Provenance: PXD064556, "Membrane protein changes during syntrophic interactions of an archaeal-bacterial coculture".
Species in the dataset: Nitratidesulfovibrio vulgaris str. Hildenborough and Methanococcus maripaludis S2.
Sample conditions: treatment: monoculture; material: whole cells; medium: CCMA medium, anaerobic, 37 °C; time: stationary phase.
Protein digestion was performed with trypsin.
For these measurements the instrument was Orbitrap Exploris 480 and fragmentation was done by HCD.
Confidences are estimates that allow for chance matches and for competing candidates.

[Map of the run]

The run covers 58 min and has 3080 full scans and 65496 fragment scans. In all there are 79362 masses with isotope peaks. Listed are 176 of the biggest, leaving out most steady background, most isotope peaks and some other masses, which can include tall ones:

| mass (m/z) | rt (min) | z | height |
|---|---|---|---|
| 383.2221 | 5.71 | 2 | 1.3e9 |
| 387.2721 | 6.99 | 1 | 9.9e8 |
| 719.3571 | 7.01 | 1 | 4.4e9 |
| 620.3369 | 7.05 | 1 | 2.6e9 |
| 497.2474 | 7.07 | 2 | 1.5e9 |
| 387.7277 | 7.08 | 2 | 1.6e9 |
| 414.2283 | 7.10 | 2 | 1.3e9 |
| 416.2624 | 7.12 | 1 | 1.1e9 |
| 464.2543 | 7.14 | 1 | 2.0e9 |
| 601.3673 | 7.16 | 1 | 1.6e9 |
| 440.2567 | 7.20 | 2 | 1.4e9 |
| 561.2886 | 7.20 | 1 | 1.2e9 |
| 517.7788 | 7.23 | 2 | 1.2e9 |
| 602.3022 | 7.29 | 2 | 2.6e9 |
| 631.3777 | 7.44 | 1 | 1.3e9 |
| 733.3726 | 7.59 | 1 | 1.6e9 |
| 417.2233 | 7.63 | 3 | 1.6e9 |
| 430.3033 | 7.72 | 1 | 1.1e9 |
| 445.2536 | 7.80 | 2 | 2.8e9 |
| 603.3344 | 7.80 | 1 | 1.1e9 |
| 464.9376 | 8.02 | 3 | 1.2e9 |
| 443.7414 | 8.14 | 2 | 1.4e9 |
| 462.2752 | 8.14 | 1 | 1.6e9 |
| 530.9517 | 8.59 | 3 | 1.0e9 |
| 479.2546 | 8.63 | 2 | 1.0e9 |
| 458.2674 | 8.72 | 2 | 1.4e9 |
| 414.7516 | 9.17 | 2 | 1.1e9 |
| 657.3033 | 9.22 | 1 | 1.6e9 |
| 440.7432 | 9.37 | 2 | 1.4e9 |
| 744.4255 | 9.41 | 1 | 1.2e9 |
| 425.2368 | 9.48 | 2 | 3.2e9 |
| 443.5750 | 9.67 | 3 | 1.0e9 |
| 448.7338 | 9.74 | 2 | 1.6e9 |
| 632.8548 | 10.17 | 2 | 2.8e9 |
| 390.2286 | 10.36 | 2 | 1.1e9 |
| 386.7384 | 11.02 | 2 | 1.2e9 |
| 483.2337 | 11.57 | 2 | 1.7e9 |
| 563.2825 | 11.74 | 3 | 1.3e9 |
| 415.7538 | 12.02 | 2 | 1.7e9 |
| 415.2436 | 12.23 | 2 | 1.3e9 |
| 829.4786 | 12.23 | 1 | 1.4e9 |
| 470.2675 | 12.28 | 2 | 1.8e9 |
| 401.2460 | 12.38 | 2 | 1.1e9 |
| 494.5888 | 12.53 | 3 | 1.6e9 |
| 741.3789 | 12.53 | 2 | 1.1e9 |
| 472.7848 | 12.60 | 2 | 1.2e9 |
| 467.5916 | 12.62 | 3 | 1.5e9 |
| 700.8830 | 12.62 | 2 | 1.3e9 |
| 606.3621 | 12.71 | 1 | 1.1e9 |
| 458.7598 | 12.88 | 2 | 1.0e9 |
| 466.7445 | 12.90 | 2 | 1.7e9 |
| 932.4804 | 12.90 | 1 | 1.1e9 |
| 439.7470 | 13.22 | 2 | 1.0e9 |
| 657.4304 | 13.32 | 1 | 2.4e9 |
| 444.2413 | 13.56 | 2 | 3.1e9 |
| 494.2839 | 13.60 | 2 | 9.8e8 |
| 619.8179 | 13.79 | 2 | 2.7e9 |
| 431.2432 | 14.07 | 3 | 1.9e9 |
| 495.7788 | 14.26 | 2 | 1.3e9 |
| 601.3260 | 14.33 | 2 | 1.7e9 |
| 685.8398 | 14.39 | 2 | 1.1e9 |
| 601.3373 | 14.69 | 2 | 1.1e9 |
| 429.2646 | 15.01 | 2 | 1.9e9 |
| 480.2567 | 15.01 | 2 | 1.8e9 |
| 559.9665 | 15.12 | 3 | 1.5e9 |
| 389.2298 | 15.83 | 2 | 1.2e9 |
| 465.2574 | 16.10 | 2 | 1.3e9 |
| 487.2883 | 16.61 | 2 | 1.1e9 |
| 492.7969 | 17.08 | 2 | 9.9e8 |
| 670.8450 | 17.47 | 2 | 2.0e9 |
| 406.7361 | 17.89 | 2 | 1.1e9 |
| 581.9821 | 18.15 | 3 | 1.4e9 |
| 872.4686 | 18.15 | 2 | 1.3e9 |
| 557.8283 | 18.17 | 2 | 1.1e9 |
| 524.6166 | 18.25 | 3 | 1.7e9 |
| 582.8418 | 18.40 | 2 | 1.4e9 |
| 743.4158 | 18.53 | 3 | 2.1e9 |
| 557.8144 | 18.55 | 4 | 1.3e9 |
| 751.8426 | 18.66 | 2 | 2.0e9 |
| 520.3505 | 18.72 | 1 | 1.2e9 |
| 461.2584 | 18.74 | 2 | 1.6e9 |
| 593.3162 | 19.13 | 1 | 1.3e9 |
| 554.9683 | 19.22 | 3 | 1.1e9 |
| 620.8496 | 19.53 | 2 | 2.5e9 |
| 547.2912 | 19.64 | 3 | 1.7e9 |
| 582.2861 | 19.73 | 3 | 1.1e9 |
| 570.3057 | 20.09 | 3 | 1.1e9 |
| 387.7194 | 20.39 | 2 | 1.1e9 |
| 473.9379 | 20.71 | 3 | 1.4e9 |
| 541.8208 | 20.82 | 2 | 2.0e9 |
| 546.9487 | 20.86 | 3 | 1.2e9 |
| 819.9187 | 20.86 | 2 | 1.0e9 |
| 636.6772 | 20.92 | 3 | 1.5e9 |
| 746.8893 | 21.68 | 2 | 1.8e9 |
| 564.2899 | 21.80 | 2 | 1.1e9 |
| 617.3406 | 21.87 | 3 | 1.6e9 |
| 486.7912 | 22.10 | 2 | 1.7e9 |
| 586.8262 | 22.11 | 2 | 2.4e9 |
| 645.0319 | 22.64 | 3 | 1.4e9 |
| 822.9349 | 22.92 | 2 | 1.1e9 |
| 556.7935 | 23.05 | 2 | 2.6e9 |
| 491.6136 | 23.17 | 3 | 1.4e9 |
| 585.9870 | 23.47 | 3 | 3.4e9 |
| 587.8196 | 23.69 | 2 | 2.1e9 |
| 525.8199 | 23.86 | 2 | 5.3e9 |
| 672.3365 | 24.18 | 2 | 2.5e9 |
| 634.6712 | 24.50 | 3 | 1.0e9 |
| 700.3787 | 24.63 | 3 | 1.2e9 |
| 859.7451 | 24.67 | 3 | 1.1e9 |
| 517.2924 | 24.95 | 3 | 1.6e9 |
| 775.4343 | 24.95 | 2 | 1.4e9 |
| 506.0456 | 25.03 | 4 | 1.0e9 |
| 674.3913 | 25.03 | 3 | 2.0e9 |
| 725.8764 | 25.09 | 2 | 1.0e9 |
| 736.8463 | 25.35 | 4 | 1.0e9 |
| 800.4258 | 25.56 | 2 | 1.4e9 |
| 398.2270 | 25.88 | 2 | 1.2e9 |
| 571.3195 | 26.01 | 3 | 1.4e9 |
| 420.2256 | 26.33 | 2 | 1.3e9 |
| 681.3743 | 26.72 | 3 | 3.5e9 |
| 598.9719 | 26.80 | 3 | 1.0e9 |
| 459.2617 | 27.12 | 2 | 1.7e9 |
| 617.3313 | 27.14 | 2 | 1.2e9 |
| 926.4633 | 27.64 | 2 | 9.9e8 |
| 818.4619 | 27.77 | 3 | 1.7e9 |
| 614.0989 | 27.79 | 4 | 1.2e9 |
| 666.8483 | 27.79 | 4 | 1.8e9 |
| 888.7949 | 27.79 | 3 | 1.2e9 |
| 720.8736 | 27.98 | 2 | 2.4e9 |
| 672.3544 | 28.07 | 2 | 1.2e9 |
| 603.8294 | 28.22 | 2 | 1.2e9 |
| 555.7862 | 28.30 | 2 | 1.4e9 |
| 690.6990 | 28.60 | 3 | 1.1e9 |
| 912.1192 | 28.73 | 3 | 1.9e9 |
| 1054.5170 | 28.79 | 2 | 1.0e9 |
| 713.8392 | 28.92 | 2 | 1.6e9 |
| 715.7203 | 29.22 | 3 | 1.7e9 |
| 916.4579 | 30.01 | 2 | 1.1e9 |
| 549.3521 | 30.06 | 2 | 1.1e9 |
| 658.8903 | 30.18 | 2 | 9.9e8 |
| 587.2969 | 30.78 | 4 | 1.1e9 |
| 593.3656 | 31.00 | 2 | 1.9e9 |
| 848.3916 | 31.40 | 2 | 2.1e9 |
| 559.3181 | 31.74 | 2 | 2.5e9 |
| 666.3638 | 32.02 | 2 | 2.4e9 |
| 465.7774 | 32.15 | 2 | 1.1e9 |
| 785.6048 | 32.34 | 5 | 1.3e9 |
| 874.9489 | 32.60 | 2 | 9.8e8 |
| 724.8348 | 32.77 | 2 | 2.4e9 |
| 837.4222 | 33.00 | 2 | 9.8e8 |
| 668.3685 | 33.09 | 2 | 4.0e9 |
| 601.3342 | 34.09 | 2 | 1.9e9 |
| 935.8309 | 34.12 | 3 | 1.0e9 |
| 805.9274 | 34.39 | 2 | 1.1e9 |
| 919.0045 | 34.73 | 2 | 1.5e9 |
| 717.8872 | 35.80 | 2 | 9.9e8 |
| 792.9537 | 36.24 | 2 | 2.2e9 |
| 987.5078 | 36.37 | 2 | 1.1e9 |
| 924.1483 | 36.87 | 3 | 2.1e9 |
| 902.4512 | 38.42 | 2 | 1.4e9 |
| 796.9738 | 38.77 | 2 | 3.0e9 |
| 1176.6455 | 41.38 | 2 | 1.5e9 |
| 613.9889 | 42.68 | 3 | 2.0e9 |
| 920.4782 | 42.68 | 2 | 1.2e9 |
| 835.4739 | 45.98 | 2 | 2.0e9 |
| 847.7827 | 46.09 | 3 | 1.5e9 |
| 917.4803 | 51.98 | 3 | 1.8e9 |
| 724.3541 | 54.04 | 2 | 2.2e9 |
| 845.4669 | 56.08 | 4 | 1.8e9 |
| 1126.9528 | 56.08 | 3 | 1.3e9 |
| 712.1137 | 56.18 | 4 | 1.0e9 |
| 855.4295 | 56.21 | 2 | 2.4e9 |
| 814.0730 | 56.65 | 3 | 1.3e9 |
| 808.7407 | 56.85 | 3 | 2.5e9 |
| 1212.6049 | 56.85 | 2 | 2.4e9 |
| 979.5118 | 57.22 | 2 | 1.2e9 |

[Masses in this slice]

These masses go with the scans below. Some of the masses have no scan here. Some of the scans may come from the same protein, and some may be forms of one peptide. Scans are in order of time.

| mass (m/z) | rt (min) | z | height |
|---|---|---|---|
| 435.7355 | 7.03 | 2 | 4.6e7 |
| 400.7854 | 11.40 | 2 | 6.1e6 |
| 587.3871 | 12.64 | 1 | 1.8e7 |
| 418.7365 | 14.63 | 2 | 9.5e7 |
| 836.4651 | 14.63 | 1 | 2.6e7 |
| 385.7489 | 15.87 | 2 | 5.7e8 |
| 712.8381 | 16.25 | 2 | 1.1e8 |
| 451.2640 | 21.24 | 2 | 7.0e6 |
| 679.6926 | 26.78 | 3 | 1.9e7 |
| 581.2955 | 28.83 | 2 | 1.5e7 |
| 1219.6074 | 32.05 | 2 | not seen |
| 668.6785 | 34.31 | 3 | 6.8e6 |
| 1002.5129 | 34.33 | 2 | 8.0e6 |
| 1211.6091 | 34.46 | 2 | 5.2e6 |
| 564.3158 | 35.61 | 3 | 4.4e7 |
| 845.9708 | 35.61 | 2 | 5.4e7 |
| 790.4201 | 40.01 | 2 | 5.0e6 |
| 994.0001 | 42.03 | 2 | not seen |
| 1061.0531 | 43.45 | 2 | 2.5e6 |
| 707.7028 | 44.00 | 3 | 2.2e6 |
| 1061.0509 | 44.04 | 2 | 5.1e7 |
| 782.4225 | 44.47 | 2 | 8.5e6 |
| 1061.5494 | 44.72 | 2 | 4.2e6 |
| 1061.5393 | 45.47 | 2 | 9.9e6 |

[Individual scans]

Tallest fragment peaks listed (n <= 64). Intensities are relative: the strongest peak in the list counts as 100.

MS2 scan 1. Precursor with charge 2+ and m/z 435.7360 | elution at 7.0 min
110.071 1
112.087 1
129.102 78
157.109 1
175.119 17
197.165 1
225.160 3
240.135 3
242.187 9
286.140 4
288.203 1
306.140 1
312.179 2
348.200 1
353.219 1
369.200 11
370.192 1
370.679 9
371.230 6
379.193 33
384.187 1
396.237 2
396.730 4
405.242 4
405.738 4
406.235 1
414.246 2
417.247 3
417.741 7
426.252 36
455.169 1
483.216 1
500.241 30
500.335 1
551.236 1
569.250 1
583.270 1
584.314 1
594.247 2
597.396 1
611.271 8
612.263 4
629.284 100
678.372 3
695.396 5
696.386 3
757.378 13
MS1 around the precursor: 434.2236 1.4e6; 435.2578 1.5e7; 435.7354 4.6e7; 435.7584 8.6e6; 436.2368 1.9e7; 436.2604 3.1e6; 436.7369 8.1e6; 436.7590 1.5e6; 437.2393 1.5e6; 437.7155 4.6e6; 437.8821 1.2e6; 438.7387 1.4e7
Potential peptides:
1. LKEMGHR - almost certain
What each peak is: 175.119 y(1), 312.179 y(2), 369.200 y(3), 500.241 y(4), 629.284 y(5), 757.378 y(6), 379.193 y(6) 2+, 242.187 b(2), 371.230 b(3), 157.109 y(1)-H2O, 483.216 y(4)-NH3, 611.271 y(5)-H2O, 612.263 y(5)-NH3, 306.140 y(5)-H2O 2+, 370.192 y(6)-H2O 2+, 370.679 y(6)-NH3 2+, 225.160 b(2)-NH3, 353.219 b(3)-H2O, 455.169 EMGH internal, 110.071 imm(H), 112.087 imm(R-NH3)

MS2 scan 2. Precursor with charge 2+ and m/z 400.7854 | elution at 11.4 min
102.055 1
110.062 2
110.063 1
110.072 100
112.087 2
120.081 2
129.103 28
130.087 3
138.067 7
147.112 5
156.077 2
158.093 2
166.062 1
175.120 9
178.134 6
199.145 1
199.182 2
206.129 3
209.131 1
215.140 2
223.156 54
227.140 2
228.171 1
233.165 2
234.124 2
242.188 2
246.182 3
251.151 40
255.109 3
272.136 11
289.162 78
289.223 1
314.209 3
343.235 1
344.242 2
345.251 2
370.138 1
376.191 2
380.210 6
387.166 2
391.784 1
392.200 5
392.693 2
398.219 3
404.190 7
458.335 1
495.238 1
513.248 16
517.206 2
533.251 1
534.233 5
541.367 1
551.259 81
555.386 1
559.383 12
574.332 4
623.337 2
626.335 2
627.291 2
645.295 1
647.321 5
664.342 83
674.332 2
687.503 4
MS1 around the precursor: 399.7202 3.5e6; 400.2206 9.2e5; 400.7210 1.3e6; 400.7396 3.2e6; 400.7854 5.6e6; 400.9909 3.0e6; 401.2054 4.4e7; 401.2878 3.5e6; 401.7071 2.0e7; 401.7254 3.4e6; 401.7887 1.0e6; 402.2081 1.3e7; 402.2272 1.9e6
Potential peptides:
1. LKTIVVK - highly likely
What each peak is: 147.112 y(1), 246.182 y(2), 345.251 y(3), 458.335 y(4), 559.383 y(5), 344.242 y(6) 2+, 242.188 b(2), 343.235 b(3), 555.386 b(5), 129.103 y(1)-H2O, 130.087 y(1)-NH3, 228.171 y(2)-H2O, 541.367 y(5)-H2O, 391.784 prec-H2O 2+

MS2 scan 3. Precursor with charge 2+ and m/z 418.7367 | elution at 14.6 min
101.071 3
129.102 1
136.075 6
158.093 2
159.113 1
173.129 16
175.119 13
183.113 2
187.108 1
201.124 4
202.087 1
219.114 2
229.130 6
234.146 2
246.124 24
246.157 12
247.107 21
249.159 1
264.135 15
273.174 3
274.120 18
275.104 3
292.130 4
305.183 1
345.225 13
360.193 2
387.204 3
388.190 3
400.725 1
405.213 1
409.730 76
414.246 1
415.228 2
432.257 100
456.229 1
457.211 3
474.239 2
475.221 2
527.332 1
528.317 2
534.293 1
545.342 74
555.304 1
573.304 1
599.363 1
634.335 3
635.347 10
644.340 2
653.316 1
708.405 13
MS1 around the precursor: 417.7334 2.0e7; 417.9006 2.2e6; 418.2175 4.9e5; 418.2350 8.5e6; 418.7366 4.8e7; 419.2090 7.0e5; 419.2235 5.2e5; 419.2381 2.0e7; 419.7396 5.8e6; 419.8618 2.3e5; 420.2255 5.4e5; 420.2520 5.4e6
Potential peptides:
1. QYISVAR - almost certain
What each peak is: 175.119 y(1), 246.157 y(2), 345.225 y(3), 432.257 y(4), 545.342 y(5), 273.174 y(5) 2+, 708.405 y(6), 292.130 b(2), 405.213 b(3), 158.093 y(1)-NH3, 229.130 y(2)-NH3, 414.246 y(4)-H2O, 415.228 y(4)-NH3, 527.332 y(5)-H2O, 528.317 y(5)-NH3, 274.120 b(2)-H2O, 275.104 b(2)-NH3, 387.204 b(3)-H2O, 388.190 b(3)-NH3, 474.239 b(4)-H2O, 475.221 b(4)-NH3, 573.304 b(5)-H2O, 644.340 b(6)-H2O, 101.071 a(1), 264.135 a(2), 409.730 prec-H2O 2+, 159.113 SV-CO internal, 173.129 IS-CO internal, 183.113 IS-H2O internal, 187.108 SV internal, 201.124 IS internal, 136.075 imm(Y)

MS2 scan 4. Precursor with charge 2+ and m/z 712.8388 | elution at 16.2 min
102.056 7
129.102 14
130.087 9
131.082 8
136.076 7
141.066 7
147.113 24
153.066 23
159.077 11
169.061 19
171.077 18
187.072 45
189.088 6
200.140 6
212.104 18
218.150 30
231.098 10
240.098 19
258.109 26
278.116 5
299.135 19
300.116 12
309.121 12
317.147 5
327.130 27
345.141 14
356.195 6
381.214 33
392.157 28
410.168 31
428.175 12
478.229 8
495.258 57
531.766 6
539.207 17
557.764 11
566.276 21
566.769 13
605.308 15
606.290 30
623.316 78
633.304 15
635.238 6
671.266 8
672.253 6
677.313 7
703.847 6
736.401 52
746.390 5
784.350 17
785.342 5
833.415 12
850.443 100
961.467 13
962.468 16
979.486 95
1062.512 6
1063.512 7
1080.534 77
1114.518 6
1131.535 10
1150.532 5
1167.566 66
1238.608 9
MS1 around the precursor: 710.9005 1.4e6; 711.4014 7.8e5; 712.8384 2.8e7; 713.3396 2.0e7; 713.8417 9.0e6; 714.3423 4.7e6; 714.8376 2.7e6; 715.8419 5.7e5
Potential peptides:
1. EGASTENIQNYAK - almost certain
What each peak is: 147.113 y(1), 218.150 y(2), 381.214 y(3), 495.258 y(4), 623.316 y(5), 736.401 y(6), 850.443 y(7), 979.486 y(8), 1080.534 y(9), 1167.566 y(10), 1238.608 y(11), 187.072 b(2), 258.109 b(3), 345.141 b(4), 129.102 y(1)-H2O, 130.087 y(1)-NH3, 200.140 y(2)-H2O, 478.229 y(4)-NH3, 606.290 y(5)-NH3, 833.415 y(7)-NH3, 961.467 y(8)-H2O, 962.468 y(8)-NH3, 1063.512 y(9)-NH3, 531.766 y(9)-H2O 2+, 1150.532 y(10)-NH3, 169.061 b(2)-H2O, 240.098 b(3)-H2O, 327.130 b(4)-H2O, 428.175 b(5)-H2O, 671.266 b(7)-H2O, 672.253 b(7)-NH3, 784.350 b(8)-H2O, 102.056 a(1), 159.077 a(2), 317.147 a(4), 171.077 ST-H2O internal, 189.088 ST internal, 231.098 TE internal, 278.116 NY internal, 356.195 NIQ internal, 136.076 imm(Y)

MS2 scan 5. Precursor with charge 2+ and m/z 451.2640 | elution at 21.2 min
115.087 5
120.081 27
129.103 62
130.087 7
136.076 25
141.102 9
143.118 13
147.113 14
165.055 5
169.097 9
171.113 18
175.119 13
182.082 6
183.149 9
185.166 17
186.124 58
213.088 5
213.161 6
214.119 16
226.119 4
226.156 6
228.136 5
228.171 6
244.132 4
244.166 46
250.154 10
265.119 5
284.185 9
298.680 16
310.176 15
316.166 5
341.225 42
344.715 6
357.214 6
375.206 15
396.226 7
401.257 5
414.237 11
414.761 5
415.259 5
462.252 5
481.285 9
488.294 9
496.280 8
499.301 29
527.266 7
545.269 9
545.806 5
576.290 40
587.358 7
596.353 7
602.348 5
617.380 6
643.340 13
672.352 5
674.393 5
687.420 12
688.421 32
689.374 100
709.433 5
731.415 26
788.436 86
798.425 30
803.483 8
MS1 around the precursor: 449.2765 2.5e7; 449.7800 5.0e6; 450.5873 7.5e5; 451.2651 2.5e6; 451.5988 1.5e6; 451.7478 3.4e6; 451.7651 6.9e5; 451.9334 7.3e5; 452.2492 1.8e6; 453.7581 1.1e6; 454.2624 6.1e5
Potential peptides:
1. LGGSVLMPK - almost certain
What each peak is: 147.113 y(1), 244.166 y(2), 375.206 y(3), 488.294 y(4), 587.358 y(5), 674.393 y(6), 731.415 y(7), 788.436 y(8), 171.113 b(2), 228.136 b(3), 414.237 b(5), 129.103 y(1)-H2O, 130.087 y(1)-NH3, 226.156 y(2)-H2O, 396.226 b(5)-H2O, 143.118 a(2), 226.119 GSV-H2O internal, 244.132 GSV internal, 357.214 GSVL internal

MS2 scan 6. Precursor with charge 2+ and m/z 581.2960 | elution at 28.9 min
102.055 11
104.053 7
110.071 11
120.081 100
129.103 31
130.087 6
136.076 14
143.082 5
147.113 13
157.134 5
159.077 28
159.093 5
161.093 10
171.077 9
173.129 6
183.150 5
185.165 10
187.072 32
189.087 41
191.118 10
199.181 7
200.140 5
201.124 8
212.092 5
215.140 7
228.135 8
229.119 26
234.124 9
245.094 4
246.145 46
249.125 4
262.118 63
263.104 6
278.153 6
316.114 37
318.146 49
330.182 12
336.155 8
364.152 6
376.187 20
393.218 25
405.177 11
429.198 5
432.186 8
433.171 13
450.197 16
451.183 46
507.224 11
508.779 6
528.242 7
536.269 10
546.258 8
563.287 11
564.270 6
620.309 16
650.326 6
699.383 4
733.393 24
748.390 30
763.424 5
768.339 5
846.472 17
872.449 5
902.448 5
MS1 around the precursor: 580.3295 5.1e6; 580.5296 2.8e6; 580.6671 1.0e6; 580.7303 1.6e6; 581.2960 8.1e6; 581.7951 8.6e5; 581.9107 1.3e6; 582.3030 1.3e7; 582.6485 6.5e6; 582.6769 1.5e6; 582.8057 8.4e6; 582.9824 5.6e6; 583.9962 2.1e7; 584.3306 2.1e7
Potential peptides:
1. DAEIILNMDK - about even
2. DAELILNMDK - about even
I/L variants: identical fragment masses.
What each peak is (first sequence): 147.113 y(1), 507.224 y(4), 620.309 y(5), 733.393 y(6), 846.472 y(7), 187.072 b(2), 316.114 b(3), 429.198 b(4), 129.103 y(1)-H2O, 130.087 y(1)-NH3, 159.077 a(2), 102.055 imm(E), 104.053 imm(M)

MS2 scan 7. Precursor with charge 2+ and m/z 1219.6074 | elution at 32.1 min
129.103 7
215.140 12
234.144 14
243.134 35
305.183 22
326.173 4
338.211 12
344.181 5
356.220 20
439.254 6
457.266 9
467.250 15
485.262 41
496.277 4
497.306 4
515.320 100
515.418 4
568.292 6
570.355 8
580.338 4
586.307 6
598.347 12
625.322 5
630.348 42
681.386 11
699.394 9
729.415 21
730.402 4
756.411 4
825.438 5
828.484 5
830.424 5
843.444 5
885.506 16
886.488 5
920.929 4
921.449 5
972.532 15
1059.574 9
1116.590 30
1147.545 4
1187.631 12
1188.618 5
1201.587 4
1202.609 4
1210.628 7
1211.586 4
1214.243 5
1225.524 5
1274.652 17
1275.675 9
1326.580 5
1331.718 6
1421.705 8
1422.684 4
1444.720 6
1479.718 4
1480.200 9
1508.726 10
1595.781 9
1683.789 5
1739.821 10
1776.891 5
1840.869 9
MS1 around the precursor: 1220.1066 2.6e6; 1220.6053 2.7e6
Potential peptides:
1. ELLEITGSSSM(ox)SAGSSGVVDPLASK - almost certain
What each peak is: 234.144 y(2), 305.183 y(3), 515.320 y(5), 630.348 y(6), 729.415 y(7), 828.484 y(8), 885.506 y(9), 972.532 y(10), 1059.574 y(11), 1116.590 y(12), 1187.631 y(13), 1274.652 y(14), 1421.705 y(15), 1508.726 y(16), 1595.781 y(17), 1739.821 y(19), 1840.869 y(20), 920.929 y(20) 2+, 243.134 b(2), 356.220 b(3), 485.262 b(4), 598.347 b(5), 699.394 b(6), 756.411 b(7), 843.444 b(8), 129.103 y(1)-H2O, 497.306 y(5)-H2O, 338.211 b(3)-H2O, 467.250 b(4)-H2O, 580.338 b(5)-H2O, 681.386 b(6)-H2O, 825.438 b(8)-H2O, 215.140 a(2), 457.266 a(4), 570.355 a(5), 326.173 DPL internal, 344.181 EIT internal

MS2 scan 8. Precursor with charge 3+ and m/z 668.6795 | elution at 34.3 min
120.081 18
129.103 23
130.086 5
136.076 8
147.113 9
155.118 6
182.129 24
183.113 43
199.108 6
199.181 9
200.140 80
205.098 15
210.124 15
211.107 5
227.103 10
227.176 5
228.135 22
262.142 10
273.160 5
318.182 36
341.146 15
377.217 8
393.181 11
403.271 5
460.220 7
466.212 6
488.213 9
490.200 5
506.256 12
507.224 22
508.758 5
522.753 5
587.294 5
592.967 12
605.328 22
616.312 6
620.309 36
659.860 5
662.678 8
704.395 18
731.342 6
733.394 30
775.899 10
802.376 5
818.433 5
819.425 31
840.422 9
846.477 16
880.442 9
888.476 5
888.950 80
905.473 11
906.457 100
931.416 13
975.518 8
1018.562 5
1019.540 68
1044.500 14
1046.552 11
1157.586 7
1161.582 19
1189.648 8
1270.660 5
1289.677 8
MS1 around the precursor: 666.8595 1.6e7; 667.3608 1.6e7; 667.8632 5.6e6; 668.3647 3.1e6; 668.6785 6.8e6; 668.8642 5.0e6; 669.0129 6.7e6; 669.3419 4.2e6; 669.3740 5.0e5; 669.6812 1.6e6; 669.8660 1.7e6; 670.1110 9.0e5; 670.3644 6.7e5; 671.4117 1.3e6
Potential peptides:
1. QVPENFKDAEIILNMDK - about even
2. QVPENFKDAELILNMDK - about even
I/L variants: identical fragment masses.
What each peak is (first sequence): 147.113 y(1), 262.142 y(2), 393.181 y(3), 507.224 y(4), 620.309 y(5), 733.394 y(6), 846.477 y(7), 975.518 y(8), 1046.552 y(9), 1161.582 y(10), 1289.677 y(11), 775.899 y(13) 2+, 840.422 y(14) 2+, 888.950 y(15) 2+, 592.967 y(15) 3+, 228.135 b(2), 129.103 y(1)-H2O, 130.086 y(1)-NH3, 490.200 y(4)-NH3, 880.442 y(15)-NH3 2+, 210.124 b(2)-H2O, 211.107 b(2)-NH3, 200.140 a(2), 662.678 prec-H2O 3+, 199.108 PE-CO internal, 199.181 II-CO internal, 227.103 PE internal, 227.176 II internal, 341.146 PEN internal, 488.213 PENF internal, 616.312 PENFK internal, 731.342 PENFKD internal, 120.081 imm(F)

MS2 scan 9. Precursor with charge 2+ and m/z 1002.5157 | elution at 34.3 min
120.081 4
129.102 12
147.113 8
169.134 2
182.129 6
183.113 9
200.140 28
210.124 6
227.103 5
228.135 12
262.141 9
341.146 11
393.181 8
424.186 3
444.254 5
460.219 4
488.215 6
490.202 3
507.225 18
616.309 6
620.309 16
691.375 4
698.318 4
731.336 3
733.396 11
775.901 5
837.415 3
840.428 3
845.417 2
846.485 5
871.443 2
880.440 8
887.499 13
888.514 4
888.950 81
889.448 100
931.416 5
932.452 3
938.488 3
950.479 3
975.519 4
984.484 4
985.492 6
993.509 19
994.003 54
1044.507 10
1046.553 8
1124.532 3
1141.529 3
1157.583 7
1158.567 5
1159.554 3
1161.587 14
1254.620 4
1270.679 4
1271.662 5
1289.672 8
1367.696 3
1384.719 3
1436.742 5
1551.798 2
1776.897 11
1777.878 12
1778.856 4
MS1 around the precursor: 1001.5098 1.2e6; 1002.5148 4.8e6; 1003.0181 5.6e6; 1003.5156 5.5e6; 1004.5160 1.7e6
Potential peptides:
1. QVPENFKDAEIILNMDK - about even
2. QVPENFKDAELILNMDK - about even
I/L variants: identical fragment masses.
What each peak is (first sequence): 147.113 y(1), 262.141 y(2), 393.181 y(3), 507.225 y(4), 620.309 y(5), 733.396 y(6), 846.485 y(7), 975.519 y(8), 1046.553 y(9), 1161.587 y(10), 1289.672 y(11), 1436.742 y(12), 775.901 y(13) 2+, 840.428 y(14) 2+, 1776.897 y(15), 888.950 y(15) 2+, 938.488 y(16) 2+, 228.135 b(2), 1384.719 b(12), 129.102 y(1)-H2O, 490.202 y(4)-NH3, 1271.662 y(11)-H2O, 880.440 y(15)-NH3 2+, 210.124 b(2)-H2O, 698.318 b(6)-NH3, 1141.529 b(10)-NH3, 1254.620 b(11)-NH3, 1367.696 b(12)-NH3, 200.140 a(2), 993.509 prec-H2O 2+, 994.003 prec-NH3 2+, 227.103 PE internal, 341.146 PEN internal, 488.215 PENF internal, 616.309 PENFK internal, 731.336 PENFKD internal, 120.081 imm(F), 889.448 y(15) 2+ isotope

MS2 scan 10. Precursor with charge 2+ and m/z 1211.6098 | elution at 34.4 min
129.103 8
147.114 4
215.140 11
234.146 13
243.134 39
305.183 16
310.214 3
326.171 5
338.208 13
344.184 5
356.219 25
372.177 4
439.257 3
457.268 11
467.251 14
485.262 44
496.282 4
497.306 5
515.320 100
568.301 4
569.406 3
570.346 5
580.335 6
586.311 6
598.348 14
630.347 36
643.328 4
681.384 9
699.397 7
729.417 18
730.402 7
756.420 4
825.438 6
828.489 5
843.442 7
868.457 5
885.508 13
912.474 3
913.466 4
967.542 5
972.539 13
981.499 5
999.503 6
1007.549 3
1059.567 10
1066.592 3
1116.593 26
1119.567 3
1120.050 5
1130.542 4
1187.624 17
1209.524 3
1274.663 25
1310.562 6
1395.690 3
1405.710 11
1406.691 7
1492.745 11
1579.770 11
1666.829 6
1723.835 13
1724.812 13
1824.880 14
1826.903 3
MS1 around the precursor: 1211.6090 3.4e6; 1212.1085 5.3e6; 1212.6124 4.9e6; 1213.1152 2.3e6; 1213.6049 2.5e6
Relative to scan 7, the neutral mass is about 16.00 Da lighter. Shared peaks include that scan's y(7), y(8), y(9), y(10), y(11), y(12), y(13) and y(14). Shifted by that mass: scan 7's y(15) to 1405.710, y(16) to 1492.745, y(17) to 1579.770, y(19) to 1723.835, y(20) to 1824.880.
Potential peptides:
1. ELLEITGSSSMSAGSSGVVDPLASK - almost certain
What each peak is: 147.114 y(1), 234.146 y(2), 305.183 y(3), 515.320 y(5), 630.347 y(6), 729.417 y(7), 828.489 y(8), 885.508 y(9), 972.539 y(10), 1059.567 y(11), 1116.593 y(12), 1187.624 y(13), 1274.663 y(14), 1405.710 y(15), 1492.745 y(16), 1579.770 y(17), 1723.835 y(19), 1824.880 y(20), 243.134 b(2), 356.219 b(3), 485.262 b(4), 598.348 b(5), 699.397 b(6), 756.420 b(7), 843.442 b(8), 129.103 y(1)-H2O, 497.306 y(5)-H2O, 338.208 b(3)-H2O, 467.251 b(4)-H2O, 580.335 b(5)-H2O, 681.384 b(6)-H2O, 825.438 b(8)-H2O, 912.474 b(9)-H2O, 999.503 b(10)-H2O, 1130.542 b(11)-H2O, 215.140 a(2), 457.268 a(4), 326.171 DPL internal, 344.184 EIT internal

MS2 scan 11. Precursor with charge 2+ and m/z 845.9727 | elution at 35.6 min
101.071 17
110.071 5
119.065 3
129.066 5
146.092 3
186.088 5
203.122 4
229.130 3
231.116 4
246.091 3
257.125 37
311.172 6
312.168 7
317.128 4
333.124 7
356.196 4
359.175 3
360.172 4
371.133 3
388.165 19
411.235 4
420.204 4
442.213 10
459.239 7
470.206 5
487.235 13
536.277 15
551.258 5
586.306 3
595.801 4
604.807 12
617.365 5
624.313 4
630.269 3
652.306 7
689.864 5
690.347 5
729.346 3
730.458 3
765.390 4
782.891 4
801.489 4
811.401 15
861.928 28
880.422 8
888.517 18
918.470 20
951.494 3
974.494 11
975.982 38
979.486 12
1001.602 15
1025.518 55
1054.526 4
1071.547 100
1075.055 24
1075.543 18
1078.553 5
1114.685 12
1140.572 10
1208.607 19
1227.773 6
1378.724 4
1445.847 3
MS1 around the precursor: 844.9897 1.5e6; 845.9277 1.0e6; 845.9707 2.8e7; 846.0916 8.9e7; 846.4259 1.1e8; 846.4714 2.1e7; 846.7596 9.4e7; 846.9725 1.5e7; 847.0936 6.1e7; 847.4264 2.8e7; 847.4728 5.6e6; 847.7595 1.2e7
Potential peptides:
1. MNSMLLISALGKDAVK - highly likely
What each peak is: 617.365 y(6), 730.458 y(7), 801.489 y(8), 888.517 y(9), 1001.602 y(10), 1114.685 y(11), 1227.773 y(12), 1445.847 y(14), 246.091 b(2), 333.124 b(3)
Looks chimeric with: AGQMVVDITGGEGIHPPNLMVGGMR (3+), giving 129.066 b(2), 257.125 b(3), 388.165 b(4), 420.204 y(4), 487.235 b(5), 586.306 b(6), 974.494 y(9), 1071.547 y(10), 1208.607 y(11)

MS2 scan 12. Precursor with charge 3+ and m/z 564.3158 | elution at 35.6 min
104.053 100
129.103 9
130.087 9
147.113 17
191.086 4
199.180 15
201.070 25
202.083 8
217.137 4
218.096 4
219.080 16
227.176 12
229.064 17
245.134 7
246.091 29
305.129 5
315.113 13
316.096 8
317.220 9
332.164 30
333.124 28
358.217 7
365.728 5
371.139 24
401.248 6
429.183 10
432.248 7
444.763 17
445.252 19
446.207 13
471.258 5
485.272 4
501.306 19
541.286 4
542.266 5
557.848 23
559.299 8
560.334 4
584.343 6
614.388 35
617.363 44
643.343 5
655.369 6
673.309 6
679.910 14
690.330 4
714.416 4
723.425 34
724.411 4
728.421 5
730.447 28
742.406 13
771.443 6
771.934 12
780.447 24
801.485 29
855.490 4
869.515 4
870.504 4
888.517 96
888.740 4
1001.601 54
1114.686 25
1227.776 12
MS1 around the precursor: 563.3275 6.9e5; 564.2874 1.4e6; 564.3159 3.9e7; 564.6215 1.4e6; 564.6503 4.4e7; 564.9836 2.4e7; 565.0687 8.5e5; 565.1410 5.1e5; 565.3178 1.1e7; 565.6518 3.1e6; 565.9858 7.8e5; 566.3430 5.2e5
Same neutral mass as scan 11, at another charge and at about the same time. Recurring here: that scan's b(3), y(6), y(7), y(8), y(9), y(10), y(11) and y(12).
Potential peptides:
1. MNSMLLISALGKDAVK - almost certain
What each peak is: 147.113 y(1), 317.220 y(3), 432.248 y(4), 617.363 y(6), 730.447 y(7), 365.728 y(7) 2+, 801.485 y(8), 401.248 y(8) 2+, 888.517 y(9), 444.763 y(9) 2+, 1001.601 y(10), 501.306 y(10) 2+, 1114.686 y(11), 557.848 y(11) 2+, 1227.776 y(12), 614.388 y(12) 2+, 679.910 y(13) 2+, 723.425 y(14) 2+, 780.447 y(15) 2+, 246.091 b(2), 333.124 b(3), 690.330 b(6), 129.103 y(1)-H2O, 130.087 y(1)-NH3, 870.504 y(9)-H2O, 714.416 y(14)-H2O 2+, 771.443 y(15)-H2O 2+, 771.934 y(15)-NH3 2+, 229.064 b(2)-NH3, 315.113 b(3)-H2O, 316.096 b(3)-NH3, 673.309 b(6)-NH3, 218.096 a(2), 305.129 a(3), 191.086 SM-CO internal, 199.180 LL-CO internal, 201.070 SM-H2O internal, 202.083 NS internal, 217.137 ML-CO internal, 219.080 SM internal, 227.176 LL internal, 245.134 ML internal, 332.164 SML internal, 358.217 MLL internal, 445.252 SMLL internal, 446.207 NSML internal, 104.053 imm(M)

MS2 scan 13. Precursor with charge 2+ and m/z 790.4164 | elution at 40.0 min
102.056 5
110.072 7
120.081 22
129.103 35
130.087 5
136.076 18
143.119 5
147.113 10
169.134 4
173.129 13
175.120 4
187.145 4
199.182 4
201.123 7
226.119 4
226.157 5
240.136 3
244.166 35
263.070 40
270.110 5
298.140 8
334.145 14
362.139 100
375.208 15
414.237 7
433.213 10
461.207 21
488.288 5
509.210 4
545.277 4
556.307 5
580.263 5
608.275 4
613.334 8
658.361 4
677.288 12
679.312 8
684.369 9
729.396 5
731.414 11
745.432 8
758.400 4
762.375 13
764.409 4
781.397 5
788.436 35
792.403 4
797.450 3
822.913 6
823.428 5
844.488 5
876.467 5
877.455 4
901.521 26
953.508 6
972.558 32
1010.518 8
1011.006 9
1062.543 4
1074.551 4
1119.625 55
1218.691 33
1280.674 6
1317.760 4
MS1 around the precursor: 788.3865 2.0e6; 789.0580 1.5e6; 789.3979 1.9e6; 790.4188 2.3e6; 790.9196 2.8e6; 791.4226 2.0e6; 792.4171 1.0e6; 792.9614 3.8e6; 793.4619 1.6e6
Relative to scan 5, the neutral mass is about 678.30 Da heavier. Shared peaks include scan 5's y(1), y(2), y(3), y(4), y(7) and y(8).
Potential peptides:
1. M(ox)DVVFALGGSVLMPK - almost certain
What each peak is: 147.113 y(1), 244.166 y(2), 375.208 y(3), 488.288 y(4), 731.414 y(7), 788.436 y(8), 901.521 y(9), 972.558 y(10), 1119.625 y(11), 1218.691 y(12), 1317.760 y(13), 263.070 b(2), 362.139 b(3), 461.207 b(4), 608.275 b(5), 679.312 b(6), 792.403 b(7), 129.103 y(1)-H2O, 130.087 y(1)-NH3, 226.157 y(2)-H2O, 298.140 b(3)-CH4SO, 334.145 a(3), 433.213 a(4), 120.081 imm(F)

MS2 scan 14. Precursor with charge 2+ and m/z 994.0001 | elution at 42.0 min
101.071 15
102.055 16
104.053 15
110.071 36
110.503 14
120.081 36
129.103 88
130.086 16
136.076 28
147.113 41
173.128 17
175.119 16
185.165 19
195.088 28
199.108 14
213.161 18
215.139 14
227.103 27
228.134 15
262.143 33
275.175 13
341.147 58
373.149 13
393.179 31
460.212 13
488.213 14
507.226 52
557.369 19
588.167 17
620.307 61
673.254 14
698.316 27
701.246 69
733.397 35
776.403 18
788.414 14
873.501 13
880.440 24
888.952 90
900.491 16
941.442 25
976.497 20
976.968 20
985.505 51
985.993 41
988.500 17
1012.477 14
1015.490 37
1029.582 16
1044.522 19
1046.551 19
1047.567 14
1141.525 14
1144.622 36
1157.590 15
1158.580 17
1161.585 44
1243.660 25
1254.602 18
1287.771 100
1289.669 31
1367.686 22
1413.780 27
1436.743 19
Potential peptides:
1. (pyro)-QVPENFKDAEIILNMDK - about even
2. (pyro)-QVPENFKDAELILNMDK - about even
I/L variants: identical fragment masses.
What each peak is (first sequence): 147.113 y(1), 262.143 y(2), 393.179 y(3), 507.226 y(4), 620.307 y(5), 733.397 y(6), 1046.551 y(9), 1161.585 y(10), 1289.669 y(11), 1436.743 y(12), 888.952 y(15) 2+, 698.316 b(6), 941.442 b(8), 1012.477 b(9), 1141.525 b(10), 1254.602 b(11), 1367.686 b(12), 129.103 y(1)-H2O, 130.086 y(1)-NH3, 880.440 y(15)-NH3 2+, 341.147 PEN internal, 488.213 PENF internal, 101.071 imm(Q), 102.055 imm(E), 104.053 imm(M), 120.081 imm(F)

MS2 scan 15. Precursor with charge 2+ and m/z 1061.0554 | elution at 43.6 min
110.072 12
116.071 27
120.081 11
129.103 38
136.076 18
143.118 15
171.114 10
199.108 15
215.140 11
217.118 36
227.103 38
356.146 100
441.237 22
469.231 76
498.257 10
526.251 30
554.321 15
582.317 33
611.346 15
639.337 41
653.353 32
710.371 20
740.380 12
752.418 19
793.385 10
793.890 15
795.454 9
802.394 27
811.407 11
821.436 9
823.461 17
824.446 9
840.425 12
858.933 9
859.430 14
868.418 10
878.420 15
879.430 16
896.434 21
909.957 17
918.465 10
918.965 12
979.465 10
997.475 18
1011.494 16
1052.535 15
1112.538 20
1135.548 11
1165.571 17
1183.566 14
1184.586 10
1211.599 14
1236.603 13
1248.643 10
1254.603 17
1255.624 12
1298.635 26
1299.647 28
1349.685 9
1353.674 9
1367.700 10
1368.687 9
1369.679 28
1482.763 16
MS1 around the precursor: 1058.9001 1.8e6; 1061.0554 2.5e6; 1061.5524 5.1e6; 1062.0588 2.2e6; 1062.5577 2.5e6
Potential peptides:
1. GIPEEILASVTGNHNGTTITP - more likely than not
2. GIPEEILASISGNHNGTTITP - less likely
The fragments do not clearly separate these candidates.
What each peak is (first sequence): 116.071 y(1), 217.118 y(2), 840.425 y(8), 1011.494 y(10), 1112.538 y(11), 1211.599 y(12), 1298.635 y(13), 1369.679 y(14), 1482.763 y(15), 171.114 b(2), 526.251 b(5), 639.337 b(6), 752.418 b(7), 823.461 b(8), 199.108 y(2)-H2O, 918.465 y(18)-H2O 2+, 918.965 y(18)-NH3 2+, 143.118 a(2), 498.257 a(5), 611.346 a(6), 1052.535 prec-NH3 2+, 356.146 PEE internal, 469.231 IPEE internal, 582.317 PEEIL internal, 653.353 PEEILA internal, 110.072 imm(H), 1299.647 y(13) isotope

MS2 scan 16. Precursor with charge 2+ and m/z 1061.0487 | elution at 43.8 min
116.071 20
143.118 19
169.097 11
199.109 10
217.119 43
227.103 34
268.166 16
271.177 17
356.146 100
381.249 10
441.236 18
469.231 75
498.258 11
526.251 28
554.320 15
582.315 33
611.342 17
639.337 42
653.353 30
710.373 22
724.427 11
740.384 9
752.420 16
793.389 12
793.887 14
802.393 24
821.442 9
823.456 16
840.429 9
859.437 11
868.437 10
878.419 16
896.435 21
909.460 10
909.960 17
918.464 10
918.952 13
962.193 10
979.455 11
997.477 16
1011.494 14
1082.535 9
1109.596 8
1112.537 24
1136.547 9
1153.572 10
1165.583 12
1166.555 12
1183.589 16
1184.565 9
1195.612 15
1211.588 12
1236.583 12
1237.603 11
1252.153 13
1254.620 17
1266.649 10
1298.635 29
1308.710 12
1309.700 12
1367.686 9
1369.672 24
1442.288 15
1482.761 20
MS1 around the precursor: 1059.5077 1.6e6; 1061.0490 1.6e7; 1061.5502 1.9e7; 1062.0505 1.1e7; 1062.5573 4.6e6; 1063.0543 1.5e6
Potential peptides:
1. GIPEEILASVTGNHNGTTITP - almost certain
What each peak is: 116.071 y(1), 217.119 y(2), 840.429 y(8), 1011.494 y(10), 1112.537 y(11), 1298.635 y(13), 1369.672 y(14), 1482.761 y(15), 268.166 b(3), 526.251 b(5), 639.337 b(6), 752.420 b(7), 823.456 b(8), 199.109 y(2)-H2O, 918.464 y(18)-H2O 2+, 918.952 y(18)-NH3 2+, 143.118 a(2), 498.258 a(5), 611.342 a(6), 724.427 a(7), 356.146 PEE internal, 469.231 IPEE internal, 582.315 PEEIL internal, 653.353 PEEILA internal

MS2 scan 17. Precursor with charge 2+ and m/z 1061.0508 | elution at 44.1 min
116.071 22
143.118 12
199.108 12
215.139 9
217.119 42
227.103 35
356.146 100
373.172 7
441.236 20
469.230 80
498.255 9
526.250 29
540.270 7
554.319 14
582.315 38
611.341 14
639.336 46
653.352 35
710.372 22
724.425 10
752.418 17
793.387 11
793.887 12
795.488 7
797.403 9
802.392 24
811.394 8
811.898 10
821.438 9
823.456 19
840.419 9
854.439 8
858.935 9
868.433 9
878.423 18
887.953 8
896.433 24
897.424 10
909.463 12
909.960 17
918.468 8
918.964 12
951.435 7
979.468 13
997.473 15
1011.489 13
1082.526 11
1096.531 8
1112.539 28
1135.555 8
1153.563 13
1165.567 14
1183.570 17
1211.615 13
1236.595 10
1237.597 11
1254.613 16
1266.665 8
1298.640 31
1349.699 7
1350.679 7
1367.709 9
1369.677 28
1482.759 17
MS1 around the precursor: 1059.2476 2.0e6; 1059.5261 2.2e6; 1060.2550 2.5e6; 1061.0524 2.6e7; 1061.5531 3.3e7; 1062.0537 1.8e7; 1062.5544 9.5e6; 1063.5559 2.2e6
The same precursor as scan 16 and at about the same time. Shared peaks include scan 16's y(1), y(2), y(8), y(10), y(11), y(13), y(14) and y(15).
Potential peptides:
1. GIPEEILASVTGNHNGTTITP - almost certain
What each peak is: 116.071 y(1), 217.119 y(2), 840.419 y(8), 1011.489 y(10), 1112.539 y(11), 1211.615 y(12), 1298.640 y(13), 1369.677 y(14), 1482.759 y(15), 526.250 b(5), 639.336 b(6), 752.418 b(7), 823.456 b(8), 199.108 y(2)-H2O, 854.439 y(17)-NH3 2+, 918.468 y(18)-H2O 2+, 918.964 y(18)-NH3 2+, 143.118 a(2), 498.255 a(5), 611.341 a(6), 724.425 a(7), 356.146 PEE internal, 469.230 IPEE internal, 582.315 PEEIL internal, 653.352 PEEILA internal

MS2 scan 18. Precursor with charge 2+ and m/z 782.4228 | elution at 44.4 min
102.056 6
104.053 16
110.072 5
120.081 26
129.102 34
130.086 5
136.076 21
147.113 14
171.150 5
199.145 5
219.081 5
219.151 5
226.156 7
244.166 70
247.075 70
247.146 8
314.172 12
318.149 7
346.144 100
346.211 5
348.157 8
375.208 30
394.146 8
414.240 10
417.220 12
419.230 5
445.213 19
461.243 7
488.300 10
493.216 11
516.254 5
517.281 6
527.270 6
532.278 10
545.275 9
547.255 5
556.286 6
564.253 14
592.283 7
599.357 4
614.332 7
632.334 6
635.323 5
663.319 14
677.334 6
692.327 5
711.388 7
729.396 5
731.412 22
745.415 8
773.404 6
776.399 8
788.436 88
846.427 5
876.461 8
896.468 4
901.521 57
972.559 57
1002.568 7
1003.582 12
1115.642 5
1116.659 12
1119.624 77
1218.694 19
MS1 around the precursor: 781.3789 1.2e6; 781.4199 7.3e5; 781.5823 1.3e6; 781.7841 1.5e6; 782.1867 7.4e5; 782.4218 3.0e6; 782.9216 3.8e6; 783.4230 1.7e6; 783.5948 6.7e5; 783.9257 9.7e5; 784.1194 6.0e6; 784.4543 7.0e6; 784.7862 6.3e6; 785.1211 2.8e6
Against scan 13, this peptide measures about 15.99 Da lighter. The peaks in common include that scan's y(2), y(3), y(7), y(8), y(9), y(10), y(11) and y(12). Shifted by that mass: scan 13's b(2) to 247.075, b(3) to 346.144, b(4) to 445.213, b(5) to 592.283, b(6) to 663.319.
Potential peptides:
1. MDVVFALGGSVLMPK - almost certain
What each peak is: 147.113 y(1), 244.166 y(2), 375.208 y(3), 731.412 y(7), 788.436 y(8), 901.521 y(9), 972.559 y(10), 1119.624 y(11), 1218.694 y(12), 247.075 b(2), 346.144 b(3), 445.213 b(4), 592.283 b(5), 663.319 b(6), 776.399 b(7), 129.102 y(1)-H2O, 130.086 y(1)-NH3, 226.156 y(2)-H2O, 219.081 a(2), 318.149 a(3), 417.220 a(4), 635.323 a(6), 171.150 VV-CO internal, 199.145 VV internal, 219.151 VF-CO internal, 247.146 VF internal, 314.172 DVV internal, 346.211 VVF internal, 461.243 DVVF internal, 104.053 imm(M), 120.081 imm(F)

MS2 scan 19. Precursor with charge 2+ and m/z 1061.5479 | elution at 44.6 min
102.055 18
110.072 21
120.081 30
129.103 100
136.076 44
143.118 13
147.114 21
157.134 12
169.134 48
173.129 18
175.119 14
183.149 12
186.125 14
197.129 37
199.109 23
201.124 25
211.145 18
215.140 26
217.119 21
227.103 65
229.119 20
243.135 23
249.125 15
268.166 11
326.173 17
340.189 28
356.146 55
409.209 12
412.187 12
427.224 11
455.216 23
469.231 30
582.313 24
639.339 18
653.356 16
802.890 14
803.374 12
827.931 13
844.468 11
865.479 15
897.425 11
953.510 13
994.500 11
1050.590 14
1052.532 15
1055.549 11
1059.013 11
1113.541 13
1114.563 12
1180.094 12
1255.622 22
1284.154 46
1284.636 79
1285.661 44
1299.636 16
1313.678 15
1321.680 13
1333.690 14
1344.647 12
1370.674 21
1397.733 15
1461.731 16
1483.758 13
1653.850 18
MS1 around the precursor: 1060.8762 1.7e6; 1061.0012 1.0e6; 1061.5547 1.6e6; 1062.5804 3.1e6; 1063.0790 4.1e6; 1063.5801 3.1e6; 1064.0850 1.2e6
Compared with scan 17, this peptide measures about 0.99 Da heavier. Shared peaks include that scan's b(6) and y(2). Shifted by that mass: scan 17's y(11) to 1113.541, y(13) to 1299.636, y(14) to 1370.674, y(15) to 1483.758.
Potential peptides:
1. GIPEEILASVTGNHN(deam)GTTITP - more likely than not
2. GIPEEILASVTGN(deam)HNGTTITP - less likely
The doubt is over which residue is modified.
What each peak is (first sequence): 217.119 y(2), 1113.541 y(11), 1299.636 y(13), 1370.674 y(14), 1483.758 y(15), 268.166 b(3), 639.339 b(6), 199.109 y(2)-H2O, 143.118 a(2), 1052.532 prec-H2O 2+, 102.055 imm(E), 110.072 imm(H)

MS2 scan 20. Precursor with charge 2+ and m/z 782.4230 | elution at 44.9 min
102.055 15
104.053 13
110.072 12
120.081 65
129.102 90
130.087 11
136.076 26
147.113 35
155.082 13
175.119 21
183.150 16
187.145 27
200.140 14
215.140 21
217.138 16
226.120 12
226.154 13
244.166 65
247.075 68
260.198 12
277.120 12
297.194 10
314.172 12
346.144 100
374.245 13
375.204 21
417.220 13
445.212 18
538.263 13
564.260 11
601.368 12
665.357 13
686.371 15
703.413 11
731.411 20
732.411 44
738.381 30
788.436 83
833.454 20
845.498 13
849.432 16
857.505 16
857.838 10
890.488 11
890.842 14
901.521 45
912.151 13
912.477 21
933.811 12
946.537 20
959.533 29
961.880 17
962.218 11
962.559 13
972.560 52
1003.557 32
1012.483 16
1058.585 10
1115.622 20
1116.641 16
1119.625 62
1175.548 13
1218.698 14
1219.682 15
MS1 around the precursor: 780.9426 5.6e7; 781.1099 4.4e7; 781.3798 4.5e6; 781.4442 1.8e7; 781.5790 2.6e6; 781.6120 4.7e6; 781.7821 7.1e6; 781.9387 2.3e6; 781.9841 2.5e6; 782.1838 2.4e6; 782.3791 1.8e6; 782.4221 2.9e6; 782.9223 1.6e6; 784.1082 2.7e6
Same precursor as scan 18. Recurring here: that scan's y(2), y(3), y(7), y(8), y(9), y(10), y(11) and y(12).
Potential peptides:
1. MDVVFALGGSVLMPK - almost certain
What each peak is: 147.113 y(1), 244.166 y(2), 375.204 y(3), 731.411 y(7), 788.436 y(8), 901.521 y(9), 972.560 y(10), 1119.625 y(11), 1218.698 y(12), 247.075 b(2), 346.144 b(3), 445.212 b(4), 129.102 y(1)-H2O, 130.087 y(1)-NH3, 226.154 y(2)-H2O, 417.220 a(4), 314.172 DVV internal, 104.053 imm(M), 120.081 imm(F)

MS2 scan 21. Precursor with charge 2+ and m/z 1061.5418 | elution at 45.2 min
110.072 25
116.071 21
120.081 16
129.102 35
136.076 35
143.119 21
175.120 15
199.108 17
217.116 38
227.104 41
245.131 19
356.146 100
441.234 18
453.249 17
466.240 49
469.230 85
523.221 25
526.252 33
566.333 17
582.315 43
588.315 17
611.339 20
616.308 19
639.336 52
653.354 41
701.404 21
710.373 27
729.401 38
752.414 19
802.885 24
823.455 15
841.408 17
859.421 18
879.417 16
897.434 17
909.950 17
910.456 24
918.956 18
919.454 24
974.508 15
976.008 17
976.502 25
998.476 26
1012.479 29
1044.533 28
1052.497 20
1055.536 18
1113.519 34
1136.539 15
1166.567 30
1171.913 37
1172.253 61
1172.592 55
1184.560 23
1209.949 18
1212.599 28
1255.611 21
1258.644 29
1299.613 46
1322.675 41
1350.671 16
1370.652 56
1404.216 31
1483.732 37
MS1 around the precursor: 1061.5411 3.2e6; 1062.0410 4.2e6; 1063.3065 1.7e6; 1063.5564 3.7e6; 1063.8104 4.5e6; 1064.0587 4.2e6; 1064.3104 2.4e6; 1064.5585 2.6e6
Relative to scan 17, this peptide measures about 0.98 Da heavier. Recurring here: scan 17's b(5), b(6), b(7), b(8), y(1) and y(2). Moved by the same mass: scan 17's y(8) to 841.408, y(10) to 1012.479, y(11) to 1113.519, y(12) to 1212.599, y(13) to 1299.613.
Potential peptides:
1. GIPEEILASVTGNHN(deam)GTTITP - highly likely
What each peak is: 116.071 y(1), 217.116 y(2), 841.408 y(8), 1012.479 y(10), 1113.519 y(11), 1212.599 y(12), 1299.613 y(13), 1370.652 y(14), 1483.732 y(15), 976.502 y(19) 2+, 526.252 b(5), 639.336 b(6), 752.414 b(7), 823.455 b(8), 199.108 y(2)-H2O, 918.956 y(18)-H2O 2+, 919.454 y(18)-NH3 2+, 143.119 a(2), 611.339 a(6), 356.146 PEE internal, 469.230 IPEE internal, 582.315 PEEIL internal, 653.354 PEEILA internal, 110.072 imm(H)

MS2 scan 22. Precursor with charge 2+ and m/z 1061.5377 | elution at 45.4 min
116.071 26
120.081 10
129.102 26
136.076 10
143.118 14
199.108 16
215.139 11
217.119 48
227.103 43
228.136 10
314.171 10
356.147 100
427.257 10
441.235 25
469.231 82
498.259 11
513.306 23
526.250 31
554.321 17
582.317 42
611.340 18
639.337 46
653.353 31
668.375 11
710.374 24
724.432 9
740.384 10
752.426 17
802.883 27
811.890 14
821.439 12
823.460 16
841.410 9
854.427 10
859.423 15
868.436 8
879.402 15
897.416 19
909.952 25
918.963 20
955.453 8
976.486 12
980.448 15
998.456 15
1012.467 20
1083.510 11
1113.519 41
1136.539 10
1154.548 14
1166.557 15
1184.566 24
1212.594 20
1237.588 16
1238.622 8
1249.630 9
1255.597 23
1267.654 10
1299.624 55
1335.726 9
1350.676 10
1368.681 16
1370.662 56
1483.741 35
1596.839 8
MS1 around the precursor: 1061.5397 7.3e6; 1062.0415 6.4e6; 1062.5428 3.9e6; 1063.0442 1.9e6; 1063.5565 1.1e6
The same precursor as scan 21 and at about the same time. Shared peaks include that scan's y(8), y(10), y(11), y(12), y(13), y(14), y(15) and y(19) 2+.
Potential peptides:
1. GIPEEILASVTGNHN(deam)GTTITP - highly likely
What each peak is: 116.071 y(1), 217.119 y(2), 841.410 y(8), 955.453 y(9), 1012.467 y(10), 1113.519 y(11), 1212.594 y(12), 1299.624 y(13), 1370.662 y(14), 1483.741 y(15), 1596.839 y(16), 976.486 y(19) 2+, 526.250 b(5), 639.337 b(6), 752.426 b(7), 823.460 b(8), 199.108 y(2)-H2O, 854.427 y(17)-H2O 2+, 918.963 y(18)-H2O 2+, 143.118 a(2), 498.259 a(5), 611.340 a(6), 356.147 PEE internal, 427.257 EILA internal, 469.231 IPEE internal, 582.317 PEEIL internal, 653.353 PEEILA internal

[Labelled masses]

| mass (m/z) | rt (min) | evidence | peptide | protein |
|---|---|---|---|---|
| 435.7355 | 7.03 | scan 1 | LKEMGHR | pyrH |
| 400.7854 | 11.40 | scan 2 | LKTIVVK | pyrH |
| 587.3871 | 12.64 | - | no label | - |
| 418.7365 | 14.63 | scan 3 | QYISVAR | pyrH |
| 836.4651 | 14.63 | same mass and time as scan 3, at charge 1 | QYISVAR | pyrH |
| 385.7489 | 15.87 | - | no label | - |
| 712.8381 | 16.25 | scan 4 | EGASTENIQNYAK | pyrH |
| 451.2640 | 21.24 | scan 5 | LGGSVLMPK | pyrH |
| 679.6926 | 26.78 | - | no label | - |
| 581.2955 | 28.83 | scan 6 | DAEIILNMDK (I or L uncertain) | pyrH |
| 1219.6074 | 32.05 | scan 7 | ELLEITGSSSM(ox)SAGSSGVVDPLASK | pyrH |
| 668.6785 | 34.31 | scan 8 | QVPENFKDAEIILNMDK (I or L uncertain) | pyrH |
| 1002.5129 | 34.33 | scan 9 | QVPENFKDAEIILNMDK (I or L uncertain) | pyrH |
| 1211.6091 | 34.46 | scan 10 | ELLEITGSSSMSAGSSGVVDPLASK | pyrH |
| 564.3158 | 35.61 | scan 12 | MNSMLLISALGKDAVK | pyrH |
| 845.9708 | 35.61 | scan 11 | MNSMLLISALGKDAVK | pyrH |
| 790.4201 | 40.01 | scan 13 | M(ox)DVVFALGGSVLMPK | pyrH |
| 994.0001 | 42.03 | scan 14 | (pyro)-QVPENFKDAEIILNMDK (I or L uncertain) | pyrH |
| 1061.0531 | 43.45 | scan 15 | GIPEEILASVTGNHNGTTITP (uncertain) | pyrH, if the peptide is right |
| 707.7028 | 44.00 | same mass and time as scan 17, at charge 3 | GIPEEILASVTGNHNGTTITP | pyrH |
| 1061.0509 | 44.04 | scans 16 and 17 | GIPEEILASVTGNHNGTTITP | pyrH |
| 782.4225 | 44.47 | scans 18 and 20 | MDVVFALGGSVLMPK | pyrH |
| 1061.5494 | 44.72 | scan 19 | GIPEEILASVTGNHN(deam)GTTITP (uncertain) | pyrH, if the peptide is right |
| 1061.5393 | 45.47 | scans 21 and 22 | GIPEEILASVTGNHN(deam)GTTITP | pyrH |

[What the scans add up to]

- Scans 1, 2, 3, 4, 5, 6, 7, 8, 9, 10, 11, 12, 13, 14, 16, 17, 18, 20, 21 and 22: 11 peptides of Uridylate kinase (pyrH, Q6M086). These scans cover residues 1-28, 33-39, 52-58, 76-108, 167-191 and 198-225 of its 225 residues. Scans 15 and 19 may belong here too.